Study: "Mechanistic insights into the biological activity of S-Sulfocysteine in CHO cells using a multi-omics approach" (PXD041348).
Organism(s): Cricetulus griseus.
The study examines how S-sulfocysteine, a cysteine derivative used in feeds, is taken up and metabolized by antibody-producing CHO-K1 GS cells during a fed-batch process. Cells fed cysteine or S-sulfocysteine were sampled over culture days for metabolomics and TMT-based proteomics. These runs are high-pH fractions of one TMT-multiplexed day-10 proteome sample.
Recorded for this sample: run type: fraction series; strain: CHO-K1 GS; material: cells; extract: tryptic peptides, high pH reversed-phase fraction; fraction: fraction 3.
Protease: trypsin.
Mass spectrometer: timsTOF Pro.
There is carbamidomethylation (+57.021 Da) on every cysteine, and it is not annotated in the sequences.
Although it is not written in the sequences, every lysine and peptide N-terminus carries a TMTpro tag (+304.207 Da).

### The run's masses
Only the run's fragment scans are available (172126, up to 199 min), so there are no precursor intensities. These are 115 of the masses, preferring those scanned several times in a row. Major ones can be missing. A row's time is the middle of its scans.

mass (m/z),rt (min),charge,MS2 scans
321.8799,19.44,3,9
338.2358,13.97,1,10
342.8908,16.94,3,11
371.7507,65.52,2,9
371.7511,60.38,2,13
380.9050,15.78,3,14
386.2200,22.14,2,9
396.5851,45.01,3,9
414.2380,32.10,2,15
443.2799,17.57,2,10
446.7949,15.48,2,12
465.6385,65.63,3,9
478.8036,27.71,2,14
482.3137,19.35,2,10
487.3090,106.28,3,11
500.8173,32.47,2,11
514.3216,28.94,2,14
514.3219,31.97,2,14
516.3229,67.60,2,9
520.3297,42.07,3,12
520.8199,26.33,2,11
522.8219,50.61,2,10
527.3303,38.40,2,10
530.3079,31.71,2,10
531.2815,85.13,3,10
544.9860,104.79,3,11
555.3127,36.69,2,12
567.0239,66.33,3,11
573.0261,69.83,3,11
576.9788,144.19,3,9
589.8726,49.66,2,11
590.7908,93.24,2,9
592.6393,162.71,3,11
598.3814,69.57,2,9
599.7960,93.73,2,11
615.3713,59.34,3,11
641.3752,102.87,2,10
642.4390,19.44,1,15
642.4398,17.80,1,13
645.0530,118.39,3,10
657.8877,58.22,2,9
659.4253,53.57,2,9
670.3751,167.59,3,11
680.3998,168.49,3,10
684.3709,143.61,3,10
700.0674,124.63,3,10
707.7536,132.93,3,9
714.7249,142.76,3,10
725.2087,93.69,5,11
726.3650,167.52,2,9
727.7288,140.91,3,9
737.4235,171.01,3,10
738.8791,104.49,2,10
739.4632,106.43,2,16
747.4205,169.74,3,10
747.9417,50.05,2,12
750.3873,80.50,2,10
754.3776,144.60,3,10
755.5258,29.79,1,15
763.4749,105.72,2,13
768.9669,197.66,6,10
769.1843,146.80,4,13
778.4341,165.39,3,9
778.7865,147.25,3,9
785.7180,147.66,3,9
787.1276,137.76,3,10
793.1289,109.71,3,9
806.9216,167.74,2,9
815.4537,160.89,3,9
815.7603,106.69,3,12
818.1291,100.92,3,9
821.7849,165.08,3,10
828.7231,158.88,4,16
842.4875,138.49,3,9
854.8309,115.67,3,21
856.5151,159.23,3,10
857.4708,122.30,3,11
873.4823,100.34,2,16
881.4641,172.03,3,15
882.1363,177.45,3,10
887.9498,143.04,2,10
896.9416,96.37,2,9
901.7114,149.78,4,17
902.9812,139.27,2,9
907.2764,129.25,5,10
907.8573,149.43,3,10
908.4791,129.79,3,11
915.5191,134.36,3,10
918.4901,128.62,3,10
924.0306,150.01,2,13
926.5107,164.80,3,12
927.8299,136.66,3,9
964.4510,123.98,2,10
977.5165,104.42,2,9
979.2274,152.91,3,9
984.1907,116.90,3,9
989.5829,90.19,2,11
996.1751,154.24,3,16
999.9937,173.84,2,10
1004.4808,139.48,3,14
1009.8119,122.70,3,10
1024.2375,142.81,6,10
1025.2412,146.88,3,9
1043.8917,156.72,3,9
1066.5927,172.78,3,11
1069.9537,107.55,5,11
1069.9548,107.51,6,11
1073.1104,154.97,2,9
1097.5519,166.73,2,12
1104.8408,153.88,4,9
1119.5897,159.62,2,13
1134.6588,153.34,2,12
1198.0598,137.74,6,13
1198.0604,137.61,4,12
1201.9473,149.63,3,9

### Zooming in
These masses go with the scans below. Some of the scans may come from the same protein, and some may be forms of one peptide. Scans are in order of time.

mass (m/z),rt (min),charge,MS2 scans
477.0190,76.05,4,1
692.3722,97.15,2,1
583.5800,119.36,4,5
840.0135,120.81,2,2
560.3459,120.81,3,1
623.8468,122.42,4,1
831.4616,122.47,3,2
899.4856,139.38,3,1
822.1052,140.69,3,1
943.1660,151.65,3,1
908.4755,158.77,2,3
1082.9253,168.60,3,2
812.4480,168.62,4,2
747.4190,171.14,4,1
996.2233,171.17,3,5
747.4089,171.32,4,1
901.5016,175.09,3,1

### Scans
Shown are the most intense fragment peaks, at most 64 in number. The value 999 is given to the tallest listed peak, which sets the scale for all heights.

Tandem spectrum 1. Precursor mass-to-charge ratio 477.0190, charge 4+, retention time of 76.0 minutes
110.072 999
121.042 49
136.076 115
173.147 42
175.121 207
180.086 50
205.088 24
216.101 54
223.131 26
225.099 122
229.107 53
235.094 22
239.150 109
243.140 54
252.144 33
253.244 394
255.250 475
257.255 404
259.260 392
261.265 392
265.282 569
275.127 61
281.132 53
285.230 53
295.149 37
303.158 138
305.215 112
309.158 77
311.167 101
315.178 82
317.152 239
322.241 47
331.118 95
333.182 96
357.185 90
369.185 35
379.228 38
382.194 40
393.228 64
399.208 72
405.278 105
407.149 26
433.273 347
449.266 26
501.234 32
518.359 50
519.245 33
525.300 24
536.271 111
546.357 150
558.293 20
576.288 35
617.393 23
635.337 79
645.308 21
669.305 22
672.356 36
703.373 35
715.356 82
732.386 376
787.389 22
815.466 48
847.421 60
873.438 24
Peptide matches:
1) QIATGGIIDPVHSHR: 0.99
Ion assignments:
175.121 y1
399.208 y3
536.271 y4
635.337 y5
732.386 y6
847.421 y7
433.273 b1
546.357 b2
617.393 b3
295.149 y2-17
519.245 y4-17
715.356 y6-17
815.466 b6-17
405.278 a1
518.359 a2
110.072 immonium H
305.215 tag ion

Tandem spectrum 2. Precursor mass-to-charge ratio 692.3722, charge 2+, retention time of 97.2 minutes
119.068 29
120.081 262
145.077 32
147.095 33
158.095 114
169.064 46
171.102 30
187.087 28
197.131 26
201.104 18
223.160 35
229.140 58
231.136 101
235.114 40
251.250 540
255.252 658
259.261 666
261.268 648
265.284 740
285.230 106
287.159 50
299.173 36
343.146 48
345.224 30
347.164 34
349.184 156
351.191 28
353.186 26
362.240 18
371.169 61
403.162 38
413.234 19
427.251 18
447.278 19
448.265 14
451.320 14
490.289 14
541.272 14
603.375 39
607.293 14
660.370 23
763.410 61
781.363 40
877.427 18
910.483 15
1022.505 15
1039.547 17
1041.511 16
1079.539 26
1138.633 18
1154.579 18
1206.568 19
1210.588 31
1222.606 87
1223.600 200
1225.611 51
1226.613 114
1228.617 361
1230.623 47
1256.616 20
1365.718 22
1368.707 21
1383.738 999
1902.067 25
Peptide matches:
1) GQLCFEGLR: 0.90
Ion assignments:
345.224 y3
781.363 y6
1022.505 y8
362.240 b1
490.289 b2
603.375 b3
763.410 b4
910.483 b5
158.095 y1-17
877.427 y7-17
1383.738 prec
120.081 immonium F

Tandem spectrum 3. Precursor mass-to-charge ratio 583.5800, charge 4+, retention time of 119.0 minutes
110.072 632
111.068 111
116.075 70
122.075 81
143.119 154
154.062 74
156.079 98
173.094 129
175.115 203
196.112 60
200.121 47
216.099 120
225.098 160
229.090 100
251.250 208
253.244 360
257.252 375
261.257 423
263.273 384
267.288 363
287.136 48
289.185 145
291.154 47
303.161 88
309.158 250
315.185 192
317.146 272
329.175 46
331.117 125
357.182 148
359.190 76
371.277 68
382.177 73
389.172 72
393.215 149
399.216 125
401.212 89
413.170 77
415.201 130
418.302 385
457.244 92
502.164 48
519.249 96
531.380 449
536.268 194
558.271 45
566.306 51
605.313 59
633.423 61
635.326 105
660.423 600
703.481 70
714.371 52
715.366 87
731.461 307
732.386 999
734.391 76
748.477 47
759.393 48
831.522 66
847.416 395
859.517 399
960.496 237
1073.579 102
Relative to scan 1, the neutral mass is about 426.24 Da heavier. The peaks in common include that scan's y4, y5, y6 and y7. Moved by the same mass: scan 1's b1 to 859.517 (b5 here).
Peptide matches:
1) LLEAQIATGGIIDPVHSHR: 0.99
Ion assignments:
536.268 y4
635.326 y5
732.386 y6
847.416 y7
960.496 y8
1073.579 y9
418.302 b1
531.380 b2
660.423 b3
731.461 b4
859.517 b5
382.177 y3-17
714.371 y6-18
715.366 y6-17
415.201 y7-18(2+)
831.522 a5
216.099 internal-TGG
225.098 internal-HS
287.136 internal-ATGG
110.072 immonium H

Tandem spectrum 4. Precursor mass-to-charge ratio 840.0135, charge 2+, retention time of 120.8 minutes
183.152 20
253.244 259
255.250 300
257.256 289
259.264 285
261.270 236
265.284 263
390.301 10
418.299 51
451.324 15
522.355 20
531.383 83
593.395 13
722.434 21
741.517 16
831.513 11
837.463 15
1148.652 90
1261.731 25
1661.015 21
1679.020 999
Peptide matches:
1) LLPLTDEAAK: 0.90
Ion assignments:
451.324 y1
522.355 y2
593.395 y3
722.434 y4
837.463 y5
1148.652 y8
1261.731 y9
418.299 b1
531.383 b2
741.517 b4
390.301 a1
831.513 prec-17(2+)
1679.020 prec

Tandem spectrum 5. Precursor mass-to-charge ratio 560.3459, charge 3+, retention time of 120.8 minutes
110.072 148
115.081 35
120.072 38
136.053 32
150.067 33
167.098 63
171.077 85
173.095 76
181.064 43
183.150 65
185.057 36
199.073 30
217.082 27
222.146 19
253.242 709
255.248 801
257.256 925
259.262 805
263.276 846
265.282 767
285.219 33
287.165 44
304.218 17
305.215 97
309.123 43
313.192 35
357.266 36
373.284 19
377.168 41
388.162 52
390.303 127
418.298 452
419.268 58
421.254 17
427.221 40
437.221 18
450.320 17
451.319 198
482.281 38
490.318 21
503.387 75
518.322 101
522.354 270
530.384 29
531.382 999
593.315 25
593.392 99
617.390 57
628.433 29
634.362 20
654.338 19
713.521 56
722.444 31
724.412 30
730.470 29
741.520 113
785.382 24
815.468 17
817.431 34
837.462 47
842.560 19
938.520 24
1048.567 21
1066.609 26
Same neutral mass as scan 4, in a different charge state and at about the same time. Recurring here: that scan's b1, b2, b4, y1, y2, y3 and y5.
Peptide matches:
1) LLPLTDEAAK: 0.99
Ion assignments:
451.319 y1
522.354 y2
593.392 y3
837.462 y5
938.520 y6
418.298 b1
531.382 b2
628.433 b3
741.520 b4
842.560 b5
390.303 a1
503.387 a2
713.521 a4
427.221 internal-PLTD
305.215 tag ion

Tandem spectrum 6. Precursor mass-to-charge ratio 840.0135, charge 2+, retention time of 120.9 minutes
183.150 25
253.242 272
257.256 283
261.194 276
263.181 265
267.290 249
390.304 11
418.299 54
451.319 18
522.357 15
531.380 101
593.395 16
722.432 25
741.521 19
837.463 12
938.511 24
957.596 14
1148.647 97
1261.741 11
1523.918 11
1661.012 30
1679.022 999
The same precursor as scan 4 and at about the same time. Recurring here: that scan's b4, y1, y2, y3, y4, y5, y8 and y9.
Peptide matches:
1) LLPLTDEAAK: 0.90
Ion assignments:
451.319 y1
522.357 y2
593.395 y3
722.432 y4
837.463 y5
938.511 y6
1148.647 y8
1261.741 y9
418.299 b1
531.380 b2
741.521 b4
957.596 b6
390.304 a1
1679.022 prec

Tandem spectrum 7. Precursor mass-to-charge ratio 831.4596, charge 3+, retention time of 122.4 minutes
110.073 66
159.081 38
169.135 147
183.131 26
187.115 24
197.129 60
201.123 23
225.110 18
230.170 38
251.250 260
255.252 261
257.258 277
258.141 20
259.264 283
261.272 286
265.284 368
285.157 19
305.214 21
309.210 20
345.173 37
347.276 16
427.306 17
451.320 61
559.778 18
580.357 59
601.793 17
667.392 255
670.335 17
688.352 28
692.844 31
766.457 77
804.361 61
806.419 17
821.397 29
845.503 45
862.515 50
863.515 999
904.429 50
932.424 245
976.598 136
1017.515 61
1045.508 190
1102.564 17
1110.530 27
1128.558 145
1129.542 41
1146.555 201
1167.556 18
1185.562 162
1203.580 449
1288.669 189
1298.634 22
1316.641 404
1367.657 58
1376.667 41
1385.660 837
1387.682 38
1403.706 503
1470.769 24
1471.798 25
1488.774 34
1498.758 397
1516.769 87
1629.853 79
Peptide matches:
1) CHSDQLTGLSLLPVSEK: 0.99
Ion assignments:
451.320 y1
580.357 y2
667.392 y3
766.457 y4
863.515 y5
976.598 y6
345.173 b3(2+)
804.361 b4
932.424 b5
1045.508 b6
1146.555 b7
1203.580 b8
1316.641 b9
1403.706 b10
1516.769 b11
1629.853 b12
845.503 y5-18
1128.558 b7-18
1129.542 b7-17
1185.562 b8-18
1298.634 b9-18
1385.660 b10-18
1498.758 b11-18
806.419 b12-18(2+)
904.429 a5
1017.515 a6
1288.669 a9
1488.774 a11
169.135 internal-PV-28
197.129 internal-PV
201.123 internal-LS
110.073 immonium H
305.214 tag ion

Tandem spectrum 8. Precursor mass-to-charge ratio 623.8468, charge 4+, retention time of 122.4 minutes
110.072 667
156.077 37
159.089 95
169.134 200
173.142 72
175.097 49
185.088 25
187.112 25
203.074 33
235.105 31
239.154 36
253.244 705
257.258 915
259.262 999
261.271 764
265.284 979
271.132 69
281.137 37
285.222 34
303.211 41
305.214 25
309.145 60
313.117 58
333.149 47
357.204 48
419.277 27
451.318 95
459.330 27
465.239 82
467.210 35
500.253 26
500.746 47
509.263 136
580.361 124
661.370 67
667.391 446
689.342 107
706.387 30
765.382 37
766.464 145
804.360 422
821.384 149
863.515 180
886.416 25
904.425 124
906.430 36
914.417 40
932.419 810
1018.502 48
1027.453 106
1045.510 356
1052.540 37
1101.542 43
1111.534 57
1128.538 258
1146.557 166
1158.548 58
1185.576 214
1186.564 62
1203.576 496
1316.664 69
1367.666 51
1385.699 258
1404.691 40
The same neutral mass as scan 7, at another charge and at about the same time. Shared peaks include scan 7's b7, b8, b9, y1, y2, y3, y4 and y5.
Peptide matches:
1) CHSDQLTGLSLLPVSEK: 0.99
Ion assignments:
451.318 y1
580.361 y2
667.391 y3
766.464 y4
863.515 y5
465.239 b1
689.342 b3
804.360 b4
932.419 b5
1045.510 b6
1146.557 b7
1203.576 b8
1316.664 b9
914.417 b5-18
1128.538 b7-18
1185.576 b8-18
1186.564 b8-17
1385.699 b10-18
904.425 a5
110.072 immonium H
305.214 tag ion

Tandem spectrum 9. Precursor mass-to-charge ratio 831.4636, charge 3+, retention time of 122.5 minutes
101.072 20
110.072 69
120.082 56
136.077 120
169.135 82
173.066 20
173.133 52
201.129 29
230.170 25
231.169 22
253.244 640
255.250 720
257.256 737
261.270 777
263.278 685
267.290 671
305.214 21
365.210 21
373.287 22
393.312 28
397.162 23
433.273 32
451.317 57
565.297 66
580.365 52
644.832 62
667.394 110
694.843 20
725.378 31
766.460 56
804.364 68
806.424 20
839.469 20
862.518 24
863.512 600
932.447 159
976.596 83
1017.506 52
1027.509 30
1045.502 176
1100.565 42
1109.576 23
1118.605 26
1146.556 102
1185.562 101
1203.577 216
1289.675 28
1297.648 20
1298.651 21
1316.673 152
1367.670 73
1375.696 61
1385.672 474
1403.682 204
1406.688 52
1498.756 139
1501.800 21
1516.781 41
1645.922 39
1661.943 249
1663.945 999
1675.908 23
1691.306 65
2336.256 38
The same neutral mass as scan 8, at another charge and at about the same time. Shared peaks include scan 8's b7, b8, b9, y1, y2, y3, y4 and y5.
Peptide matches:
1) CHSDQLTGLSLLPVSEK: 0.99
Ion assignments:
451.317 y1
580.365 y2
667.394 y3
766.460 y4
863.512 y5
976.596 y6
804.364 b4
1045.502 b6
1146.556 b7
1203.577 b8
1316.673 b9
1403.682 b10
1516.781 b11
1027.509 b6-18
1185.562 b8-18
1298.651 b9-18
1385.672 b10-18
1498.756 b11-18
806.424 b12-18(2+)
1017.506 a6
1375.696 a10
101.072 immonium Q
110.072 immonium H
305.214 tag ion

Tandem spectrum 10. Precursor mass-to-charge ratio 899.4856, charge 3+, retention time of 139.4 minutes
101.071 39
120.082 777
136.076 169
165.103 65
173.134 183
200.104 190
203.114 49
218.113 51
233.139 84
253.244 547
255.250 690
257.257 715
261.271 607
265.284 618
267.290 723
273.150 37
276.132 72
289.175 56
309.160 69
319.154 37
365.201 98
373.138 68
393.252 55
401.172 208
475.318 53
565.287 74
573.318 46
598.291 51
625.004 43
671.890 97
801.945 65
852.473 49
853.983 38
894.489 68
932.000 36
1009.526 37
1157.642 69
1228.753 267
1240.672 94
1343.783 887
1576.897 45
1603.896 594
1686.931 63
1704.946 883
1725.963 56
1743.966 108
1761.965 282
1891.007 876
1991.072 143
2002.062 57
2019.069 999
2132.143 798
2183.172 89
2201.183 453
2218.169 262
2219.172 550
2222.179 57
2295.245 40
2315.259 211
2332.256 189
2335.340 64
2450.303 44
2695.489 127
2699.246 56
Peptide matches:
1) AVTGYKDPYTGEQISLFQA: 0.99
Ion assignments:
218.113 y2
475.318 b2
1228.753 b6
1343.783 b7
1603.896 b9
1704.946 b10
1761.965 b11
1891.007 b12
2019.069 b13
2132.143 b14
2219.172 b15
2332.256 b16
200.104 y2-18
1686.931 b10-18
1743.966 b11-18
2201.183 b15-18
2315.259 b16-17
1157.642 b16-18(2+)
1991.072 a13
276.132 internal-FQ
101.071 immonium Q
120.082 immonium F
136.076 immonium Y

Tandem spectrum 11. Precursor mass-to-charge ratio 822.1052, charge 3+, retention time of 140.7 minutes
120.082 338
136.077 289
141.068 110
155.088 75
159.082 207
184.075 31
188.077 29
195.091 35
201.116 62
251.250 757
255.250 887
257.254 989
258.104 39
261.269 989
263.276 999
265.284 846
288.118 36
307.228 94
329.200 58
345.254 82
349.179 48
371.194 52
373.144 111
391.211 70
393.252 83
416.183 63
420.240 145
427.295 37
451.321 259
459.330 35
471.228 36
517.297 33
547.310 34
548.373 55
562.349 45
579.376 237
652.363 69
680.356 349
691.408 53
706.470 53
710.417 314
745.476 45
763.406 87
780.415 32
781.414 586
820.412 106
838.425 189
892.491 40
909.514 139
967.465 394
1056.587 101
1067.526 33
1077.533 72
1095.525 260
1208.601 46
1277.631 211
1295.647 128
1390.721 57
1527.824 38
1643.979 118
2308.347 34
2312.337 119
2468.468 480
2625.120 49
Peptide matches:
1) DPYTGEQISLFQAMQK: 0.99
Ion assignments:
451.321 y1
579.376 y2
710.417 y3
909.514 y5
1056.587 y6
420.240 b1
517.297 b2
680.356 b3
781.414 b4
838.425 b5
967.465 b6
1095.525 b7
1208.601 b8
1295.647 b9
562.349 y2-17
892.491 y5-17
820.412 b5-18
1277.631 b9-18
1390.721 b10-18
652.363 a3
1067.526 a7
288.118 internal-TGE
371.194 internal-EQI
120.082 immonium F
136.077 immonium Y

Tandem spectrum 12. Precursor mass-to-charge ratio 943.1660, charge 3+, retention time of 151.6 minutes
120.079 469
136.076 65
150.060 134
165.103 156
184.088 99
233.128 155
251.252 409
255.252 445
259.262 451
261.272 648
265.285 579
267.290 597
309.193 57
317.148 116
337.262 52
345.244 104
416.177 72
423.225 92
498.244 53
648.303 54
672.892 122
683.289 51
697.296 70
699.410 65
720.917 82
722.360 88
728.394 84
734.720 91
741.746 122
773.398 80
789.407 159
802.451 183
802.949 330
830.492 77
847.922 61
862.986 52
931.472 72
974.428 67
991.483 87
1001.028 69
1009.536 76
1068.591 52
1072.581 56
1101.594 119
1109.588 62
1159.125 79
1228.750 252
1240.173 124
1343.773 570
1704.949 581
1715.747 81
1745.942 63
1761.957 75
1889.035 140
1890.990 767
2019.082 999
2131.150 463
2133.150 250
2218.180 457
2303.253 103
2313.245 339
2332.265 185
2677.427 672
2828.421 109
Relative to scan 10, the neutral mass is about 131.04 Da heavier. The peaks in common include scan 10's b6, b7, b10, b11, b12, b13 and b16.
Peptide matches:
1) AVTGYKDPYTGEQISLFQAM: 0.99
Ion assignments:
150.060 y1
1228.750 b6
1343.773 b7
720.917 b8(2+)
802.451 b9(2+)
1704.949 b10
1761.957 b11
1890.990 b12
2019.082 b13
2332.265 b16
1240.173 b17(2+)
1001.028 b13-18(2+)
1101.594 b15-17(2+)
416.177 internal-TGEQ
120.079 immonium F
136.076 immonium Y
802.949 b9(2+)+i

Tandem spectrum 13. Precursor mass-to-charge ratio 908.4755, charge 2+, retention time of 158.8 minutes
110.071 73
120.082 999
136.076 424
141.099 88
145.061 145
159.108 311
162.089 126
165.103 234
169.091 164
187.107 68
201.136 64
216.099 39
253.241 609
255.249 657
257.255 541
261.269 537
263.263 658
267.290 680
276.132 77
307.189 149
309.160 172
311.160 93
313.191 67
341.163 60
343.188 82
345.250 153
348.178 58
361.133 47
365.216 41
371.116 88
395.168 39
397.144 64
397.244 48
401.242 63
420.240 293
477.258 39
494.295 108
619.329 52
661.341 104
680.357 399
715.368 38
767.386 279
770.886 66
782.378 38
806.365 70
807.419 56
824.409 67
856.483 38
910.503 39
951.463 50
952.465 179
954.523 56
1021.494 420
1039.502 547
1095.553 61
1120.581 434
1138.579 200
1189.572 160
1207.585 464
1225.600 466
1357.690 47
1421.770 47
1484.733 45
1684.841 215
Peptide matches:
1) DPYSGQSVSLFQAL: 0.99
Ion assignments:
420.240 b1
680.357 b3
767.386 b4
824.409 b5
952.465 b6
1039.502 b7
1138.579 b8
1225.600 b9
1684.841 b13
1021.494 b7-18
1207.585 b9-18
145.061 internal-SG
187.107 internal-SV
216.099 internal-QS
276.132 internal-FQ
120.082 immonium F
136.076 immonium Y

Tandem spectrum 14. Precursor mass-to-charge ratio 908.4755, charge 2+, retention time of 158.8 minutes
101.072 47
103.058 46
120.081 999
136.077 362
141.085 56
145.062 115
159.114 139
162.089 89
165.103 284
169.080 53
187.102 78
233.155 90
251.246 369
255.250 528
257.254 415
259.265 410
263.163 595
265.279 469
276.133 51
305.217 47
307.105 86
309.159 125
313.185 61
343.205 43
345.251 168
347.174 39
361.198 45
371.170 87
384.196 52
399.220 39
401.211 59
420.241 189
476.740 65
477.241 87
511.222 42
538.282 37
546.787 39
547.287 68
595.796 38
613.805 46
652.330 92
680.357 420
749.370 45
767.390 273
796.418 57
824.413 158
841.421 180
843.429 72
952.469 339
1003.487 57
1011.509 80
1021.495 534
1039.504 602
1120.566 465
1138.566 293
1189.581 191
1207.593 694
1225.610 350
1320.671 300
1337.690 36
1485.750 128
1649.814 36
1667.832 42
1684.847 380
The same precursor as scan 13 and at about the same time. The peaks in common include that scan's b3, b4, b5, b6, b7, b8, b9 and b13.
Peptide matches:
1) DPYSGQSVSLFQAL: 0.99
Ion assignments:
420.241 b1
680.357 b3
767.390 b4
824.413 b5
952.469 b6
1039.504 b7
1138.566 b8
1225.610 b9
1485.750 b11
1684.847 b13
313.185 y3-18
749.370 b4-18
1021.495 b7-18
1120.566 b8-18
1207.593 b9-18
1320.671 b10-18
1667.832 b13-17
796.418 a5
1011.509 a7
145.062 internal-SG
276.133 internal-FQ
347.174 internal-FQA
101.072 immonium Q
120.081 immonium F
136.077 immonium Y
305.217 tag ion

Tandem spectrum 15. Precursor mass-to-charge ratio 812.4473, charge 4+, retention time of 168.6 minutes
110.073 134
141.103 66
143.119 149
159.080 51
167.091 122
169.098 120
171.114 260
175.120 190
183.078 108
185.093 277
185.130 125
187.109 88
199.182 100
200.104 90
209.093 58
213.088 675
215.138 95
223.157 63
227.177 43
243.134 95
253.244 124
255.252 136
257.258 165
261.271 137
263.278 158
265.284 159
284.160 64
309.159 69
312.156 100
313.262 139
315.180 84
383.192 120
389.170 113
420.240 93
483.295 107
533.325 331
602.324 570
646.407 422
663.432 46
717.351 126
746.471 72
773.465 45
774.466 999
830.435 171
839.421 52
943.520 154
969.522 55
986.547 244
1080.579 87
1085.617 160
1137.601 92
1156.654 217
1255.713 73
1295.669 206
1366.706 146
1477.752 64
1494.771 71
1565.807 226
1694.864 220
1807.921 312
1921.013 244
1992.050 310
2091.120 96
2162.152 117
Peptide matches:
1) DLLQPDVAVALLEAQAGTGHIIDPATSAR: 0.99
Ion assignments:
175.120 y1
602.324 y6
717.351 y7
830.435 y8
943.520 y9
1080.579 y10
1137.601 y11
1295.669 y13
1366.706 y14
1494.771 y15
1565.807 y16
1807.921 y18
1921.013 y19
1992.050 y20
2091.120 y21
2162.152 y22
420.240 b1
533.325 b2
646.407 b3
774.466 b4
986.547 b6
1085.617 b7
1156.654 b8
1255.713 b9
315.180 y3-18
1477.752 y15-17
839.421 y17-17(2+)
969.522 b6-17
746.471 a4
141.103 internal-PA-28
143.119 internal-VA-28
169.098 internal-PA
171.114 internal-VA
185.093 internal-PD-28
185.130 internal-AL
199.182 internal-LL-28
200.104 internal-AQ
213.088 internal-PD
215.138 internal-LE-28
227.177 internal-LL
243.134 internal-LE
312.156 internal-PDV
383.192 internal-PDVA
110.073 immonium H

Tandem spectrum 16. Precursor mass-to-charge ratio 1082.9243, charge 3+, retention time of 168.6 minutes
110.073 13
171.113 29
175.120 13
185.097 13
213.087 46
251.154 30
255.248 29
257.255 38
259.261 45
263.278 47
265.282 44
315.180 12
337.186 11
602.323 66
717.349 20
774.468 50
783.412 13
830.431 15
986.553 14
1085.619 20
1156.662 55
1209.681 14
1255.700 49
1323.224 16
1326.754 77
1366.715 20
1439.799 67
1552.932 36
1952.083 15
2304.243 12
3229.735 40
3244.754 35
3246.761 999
Same neutral mass as scan 15, at another charge and at about the same time. Recurring here: scan 15's b7, b8, b9, y1, y6, y7, y8 and y14.
Peptide matches:
1) DLLQPDVAVALLEAQAGTGHIIDPATSAR: 0.99
Ion assignments:
175.120 y1
602.323 y6
717.349 y7
830.431 y8
1366.715 y14
783.412 y16(2+)
774.468 b4
986.553 b6
1085.619 b7
1156.662 b8
1255.700 b9
1326.754 b10
1552.932 b12
1952.083 b16
2304.243 b20
1323.224 b23(2+)
315.180 y3-18
3246.761 prec
110.073 immonium H

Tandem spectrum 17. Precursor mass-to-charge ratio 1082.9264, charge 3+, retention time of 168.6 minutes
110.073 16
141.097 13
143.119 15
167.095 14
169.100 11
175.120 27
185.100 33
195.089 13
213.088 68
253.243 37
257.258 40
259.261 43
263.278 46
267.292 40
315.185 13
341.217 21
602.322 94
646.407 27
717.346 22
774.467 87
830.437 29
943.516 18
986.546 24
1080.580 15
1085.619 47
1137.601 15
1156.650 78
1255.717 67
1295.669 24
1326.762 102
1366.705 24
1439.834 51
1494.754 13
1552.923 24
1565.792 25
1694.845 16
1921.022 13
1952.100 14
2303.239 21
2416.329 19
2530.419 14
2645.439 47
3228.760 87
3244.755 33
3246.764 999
The same neutral mass as scan 15, in a different charge state and at about the same time. Shared peaks include that scan's y9, y10, y11, y13, y14, y15, y16 and y19.
Peptide matches:
1) DLLQPDVAVALLEAQAGTGHIIDPATSAR: 0.99
Ion assignments:
175.120 y1
167.095 y3(2+)
602.322 y6
717.346 y7
830.437 y8
943.516 y9
1080.580 y10
1137.601 y11
1295.669 y13
1366.705 y14
1494.754 y15
1565.792 y16
1694.845 y17
1921.022 y19
646.407 b3
774.467 b4
986.546 b6
1085.619 b7
1156.650 b8
1255.717 b9
1326.762 b10
1439.834 b11
1552.923 b12
1952.100 b16
2530.419 b22
2645.439 b23
3246.764 prec
341.217 internal-VAVA
110.073 immonium H

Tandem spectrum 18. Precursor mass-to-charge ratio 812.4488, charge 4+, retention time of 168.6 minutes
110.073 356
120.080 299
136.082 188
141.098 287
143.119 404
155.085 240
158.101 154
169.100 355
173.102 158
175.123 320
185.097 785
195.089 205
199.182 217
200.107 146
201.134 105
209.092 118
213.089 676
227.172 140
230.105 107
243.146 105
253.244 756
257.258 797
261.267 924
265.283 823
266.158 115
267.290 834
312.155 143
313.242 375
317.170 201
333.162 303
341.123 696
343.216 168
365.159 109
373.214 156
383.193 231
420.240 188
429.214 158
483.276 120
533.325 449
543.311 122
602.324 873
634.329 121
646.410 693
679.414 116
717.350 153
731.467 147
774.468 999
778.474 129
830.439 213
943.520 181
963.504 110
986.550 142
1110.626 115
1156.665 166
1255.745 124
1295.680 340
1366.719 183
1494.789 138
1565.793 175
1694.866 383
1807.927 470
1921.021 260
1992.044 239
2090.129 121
Same precursor as scan 15 and at about the same time. The peaks in common include that scan's y9, y13, y14, y15, y16, y18, y19 and y20.
Peptide matches:
1) DLLQPDVAVALLEAQAGTGHIIDPATSAR: 0.99
Ion assignments:
602.324 y6
717.350 y7
830.439 y8
943.520 y9
1295.680 y13
1366.719 y14
1494.789 y15
1565.793 y16
1694.866 y17
1807.927 y18
1921.021 y19
1992.044 y20
420.240 b1
533.325 b2
646.410 b3
774.468 b4
986.550 b6
1156.665 b8
1255.745 b9
312.155 internal-PDV
383.193 internal-PDVA
110.073 immonium H

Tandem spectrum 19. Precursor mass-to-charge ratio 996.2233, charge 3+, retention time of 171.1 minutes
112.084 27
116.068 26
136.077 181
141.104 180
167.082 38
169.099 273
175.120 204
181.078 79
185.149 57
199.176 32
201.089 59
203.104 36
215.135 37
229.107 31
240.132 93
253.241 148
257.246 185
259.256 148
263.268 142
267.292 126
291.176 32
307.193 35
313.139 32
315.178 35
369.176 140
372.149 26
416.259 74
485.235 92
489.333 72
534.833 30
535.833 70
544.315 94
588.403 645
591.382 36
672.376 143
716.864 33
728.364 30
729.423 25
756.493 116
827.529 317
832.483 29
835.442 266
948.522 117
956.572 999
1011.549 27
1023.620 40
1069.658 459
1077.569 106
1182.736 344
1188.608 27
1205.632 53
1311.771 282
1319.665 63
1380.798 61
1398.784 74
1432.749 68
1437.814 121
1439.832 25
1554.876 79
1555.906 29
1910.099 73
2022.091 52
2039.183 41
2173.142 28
Peptide matches:
1) ALVPAAELLESGVINQELYQQLQR: 0.99
Ion assignments:
175.120 y1
416.259 y3
544.315 y4
672.376 y5
835.442 y6
948.522 y7
1077.569 y8
1205.632 y9
1319.665 y10
1432.749 y11
489.333 b2
588.403 b3
756.493 b5
827.529 b6
956.572 b7
1069.658 b8
1182.736 b9
1311.771 b10
1554.876 b13
1910.099 b16
1188.608 y9-17
1380.798 b11-18
1437.814 b12-18
2022.091 b17-17
240.132 internal-PAA
369.176 internal-PAAE
372.149 internal-NQE
485.235 internal-INQE
136.077 immonium Y

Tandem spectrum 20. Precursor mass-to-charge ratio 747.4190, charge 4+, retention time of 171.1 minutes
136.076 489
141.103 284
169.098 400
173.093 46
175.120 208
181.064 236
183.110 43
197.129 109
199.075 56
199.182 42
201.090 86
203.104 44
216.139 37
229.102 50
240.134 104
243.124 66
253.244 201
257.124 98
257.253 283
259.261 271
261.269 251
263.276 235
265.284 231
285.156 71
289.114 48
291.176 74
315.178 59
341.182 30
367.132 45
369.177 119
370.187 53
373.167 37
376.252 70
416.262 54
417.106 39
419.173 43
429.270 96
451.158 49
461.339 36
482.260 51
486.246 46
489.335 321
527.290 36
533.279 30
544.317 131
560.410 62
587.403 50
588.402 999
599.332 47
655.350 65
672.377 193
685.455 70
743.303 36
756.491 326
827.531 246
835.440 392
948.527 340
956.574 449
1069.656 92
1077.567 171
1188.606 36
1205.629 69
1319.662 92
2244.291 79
The same neutral mass as scan 19, at another charge and at about the same time. Recurring here: that scan's y3, y4, y5, y6, y7, y8, y9 and y10.
Peptide matches:
1) ALVPAAELLESGVINQELYQQLQR: 0.99
Ion assignments:
175.120 y1
416.262 y3
544.317 y4
672.377 y5
835.440 y6
948.527 y7
1077.567 y8
1205.629 y9
1319.662 y10
376.252 b1
489.335 b2
588.402 b3
685.455 b4
756.491 b5
827.531 b6
956.574 b7
1069.656 b8
527.290 y4-17
655.350 y5-17
1188.606 y9-17
461.339 a2
560.410 a3
141.103 internal-PA-28
169.098 internal-PA
197.129 internal-VP
240.134 internal-PAA
257.124 internal-QQ
369.177 internal-PAAE
482.260 internal-PAAEL
136.076 immonium Y

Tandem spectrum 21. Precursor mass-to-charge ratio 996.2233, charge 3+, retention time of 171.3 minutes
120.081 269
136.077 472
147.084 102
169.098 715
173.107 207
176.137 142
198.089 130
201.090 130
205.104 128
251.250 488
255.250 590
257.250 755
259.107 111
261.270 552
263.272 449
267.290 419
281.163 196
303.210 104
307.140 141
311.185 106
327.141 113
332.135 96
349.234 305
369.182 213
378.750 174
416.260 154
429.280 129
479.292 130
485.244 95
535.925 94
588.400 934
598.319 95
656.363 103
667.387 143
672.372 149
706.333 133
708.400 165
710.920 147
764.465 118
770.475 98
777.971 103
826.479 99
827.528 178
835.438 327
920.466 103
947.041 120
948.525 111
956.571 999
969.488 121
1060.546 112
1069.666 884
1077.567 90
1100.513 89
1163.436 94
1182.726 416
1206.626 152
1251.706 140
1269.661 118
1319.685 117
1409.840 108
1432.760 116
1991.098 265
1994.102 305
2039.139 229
The same precursor as scan 19 and at about the same time. Shared peaks include that scan's b9, y3, y5, y6, y7, y8, y10 and y11.
Peptide matches:
1) ALVPAAELLESGVINQELYQQLQR: 0.99
Ion assignments:
416.260 y3
672.372 y5
835.438 y6
948.525 y7
1077.567 y8
1319.685 y10
1432.760 y11
588.400 b3
827.528 b6
956.571 b7
1069.666 b8
1182.726 b9
2039.139 b17
1060.546 y8-17
136.077 immonium Y

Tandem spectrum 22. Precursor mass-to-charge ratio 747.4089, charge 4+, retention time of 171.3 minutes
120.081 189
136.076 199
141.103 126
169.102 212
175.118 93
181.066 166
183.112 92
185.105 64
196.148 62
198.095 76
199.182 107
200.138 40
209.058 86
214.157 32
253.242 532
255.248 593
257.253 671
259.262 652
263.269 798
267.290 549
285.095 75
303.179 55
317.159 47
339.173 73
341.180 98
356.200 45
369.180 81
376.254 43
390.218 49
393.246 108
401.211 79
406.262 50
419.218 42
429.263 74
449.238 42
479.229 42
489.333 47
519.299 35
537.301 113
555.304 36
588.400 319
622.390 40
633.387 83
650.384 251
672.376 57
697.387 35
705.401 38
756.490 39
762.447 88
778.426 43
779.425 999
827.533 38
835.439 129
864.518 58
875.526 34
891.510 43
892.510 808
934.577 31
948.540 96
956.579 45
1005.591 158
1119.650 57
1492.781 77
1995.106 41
The same precursor as scan 20 and at about the same time. Shared peaks include that scan's b3, b5, b6, b7, y1, y5, y6 and y7.
Peptide matches:
1) ALVPAAELLESGVINQELYQQLQR: 0.90
Ion assignments:
175.118 y1
303.179 y2
672.376 y5
835.439 y6
948.540 y7
376.254 b1
489.333 b2
588.400 b3
756.490 b5
827.533 b6
956.579 b7
136.076 immonium Y

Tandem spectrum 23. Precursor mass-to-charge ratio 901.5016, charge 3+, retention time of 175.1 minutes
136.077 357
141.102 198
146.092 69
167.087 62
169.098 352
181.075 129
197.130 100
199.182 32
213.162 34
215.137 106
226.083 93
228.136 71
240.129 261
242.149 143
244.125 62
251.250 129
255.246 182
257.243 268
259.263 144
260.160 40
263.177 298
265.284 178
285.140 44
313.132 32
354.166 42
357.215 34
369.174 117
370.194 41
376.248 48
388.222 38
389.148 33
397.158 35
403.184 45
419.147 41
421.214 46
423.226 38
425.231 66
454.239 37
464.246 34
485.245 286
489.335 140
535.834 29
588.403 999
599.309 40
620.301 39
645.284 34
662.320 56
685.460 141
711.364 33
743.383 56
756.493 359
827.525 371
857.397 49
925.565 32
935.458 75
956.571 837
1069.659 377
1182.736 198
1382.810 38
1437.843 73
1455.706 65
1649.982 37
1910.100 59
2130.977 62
Relative to scan 22, this peptide measures about 284.12 Da lighter. Shared peaks include scan 22's b1, b2, b3, b5, b6 and b7.
Peptide matches:
1) ALVPAAELLESGVINQELYQQL: 0.99
Ion assignments:
260.160 y2
388.222 y3
376.248 b1
489.335 b2
588.403 b3
685.460 b4
756.493 b5
827.525 b6
956.571 b7
1069.659 b8
1182.736 b9
1910.100 b16
242.149 y2-18
1437.843 b12-18
1649.982 b14-18
141.102 internal-PA-28
169.098 internal-PA
197.130 internal-VP
228.136 internal-IN
357.215 internal-SGVI
369.174 internal-PAAE
136.077 immonium Y

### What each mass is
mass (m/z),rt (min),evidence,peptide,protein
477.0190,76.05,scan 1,QIATGGIIDPVHSHR,Plectin (A0A8C2MMS6)
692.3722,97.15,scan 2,GQLCFEGLR,Plectin (A0A8C2MMS6)
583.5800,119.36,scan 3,LLEAQIATGGIIDPVHSHR,Plectin (A0A8C2MMS6)
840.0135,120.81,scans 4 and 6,LLPLTDEAAK,Plectin (A0A8C2MMS6)
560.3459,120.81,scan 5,LLPLTDEAAK,Plectin (A0A8C2MMS6)
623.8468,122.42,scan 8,CHSDQLTGLSLLPVSEK,Plectin (A0A8C2MMS6)
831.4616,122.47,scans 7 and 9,CHSDQLTGLSLLPVSEK,Plectin (A0A8C2MMS6)
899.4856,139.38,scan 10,AVTGYKDPYTGEQISLFQA,Plectin (A0A8C2MMS6)
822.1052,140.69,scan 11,DPYTGEQISLFQAMQK,Plectin (A0A8C2MMS6)
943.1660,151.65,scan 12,AVTGYKDPYTGEQISLFQAM,Plectin (A0A8C2MMS6)
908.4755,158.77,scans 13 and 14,DPYSGQSVSLFQAL,Plectin (A0A8C2MMS6)
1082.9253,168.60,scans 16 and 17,DLLQPDVAVALLEAQAGTGHIIDPATSAR,Plectin (A0A8C2MMS6)
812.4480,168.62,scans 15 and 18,DLLQPDVAVALLEAQAGTGHIIDPATSAR,Plectin (A0A8C2MMS6)
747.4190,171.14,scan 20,ALVPAAELLESGVINQELYQQLQR,Plectin (A0A8C2MMS6)
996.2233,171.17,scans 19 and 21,ALVPAAELLESGVINQELYQQLQR,Plectin (A0A8C2MMS6)
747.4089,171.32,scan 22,ALVPAAELLESGVINQELYQQLQR,Plectin (A0A8C2MMS6)
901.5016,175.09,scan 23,ALVPAAELLESGVINQELYQQL,Plectin (A0A8C2MMS6)

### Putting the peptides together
- Scans 1, 2, 3, 4, 5, 6, 7, 8, 9, 10, 11, 12, 13, 14, 15, 16, 17, 18, 19, 20, 21, 22 and 23: 12 peptides of Plectin (LOC113834516, A0A8C2MMS6). These scans cover residues 2770-2791, 2802-2820, 2878-2887, 2967-2999, 3044-3072, 3104-3117 and 3196-3212 of its 4544 residues.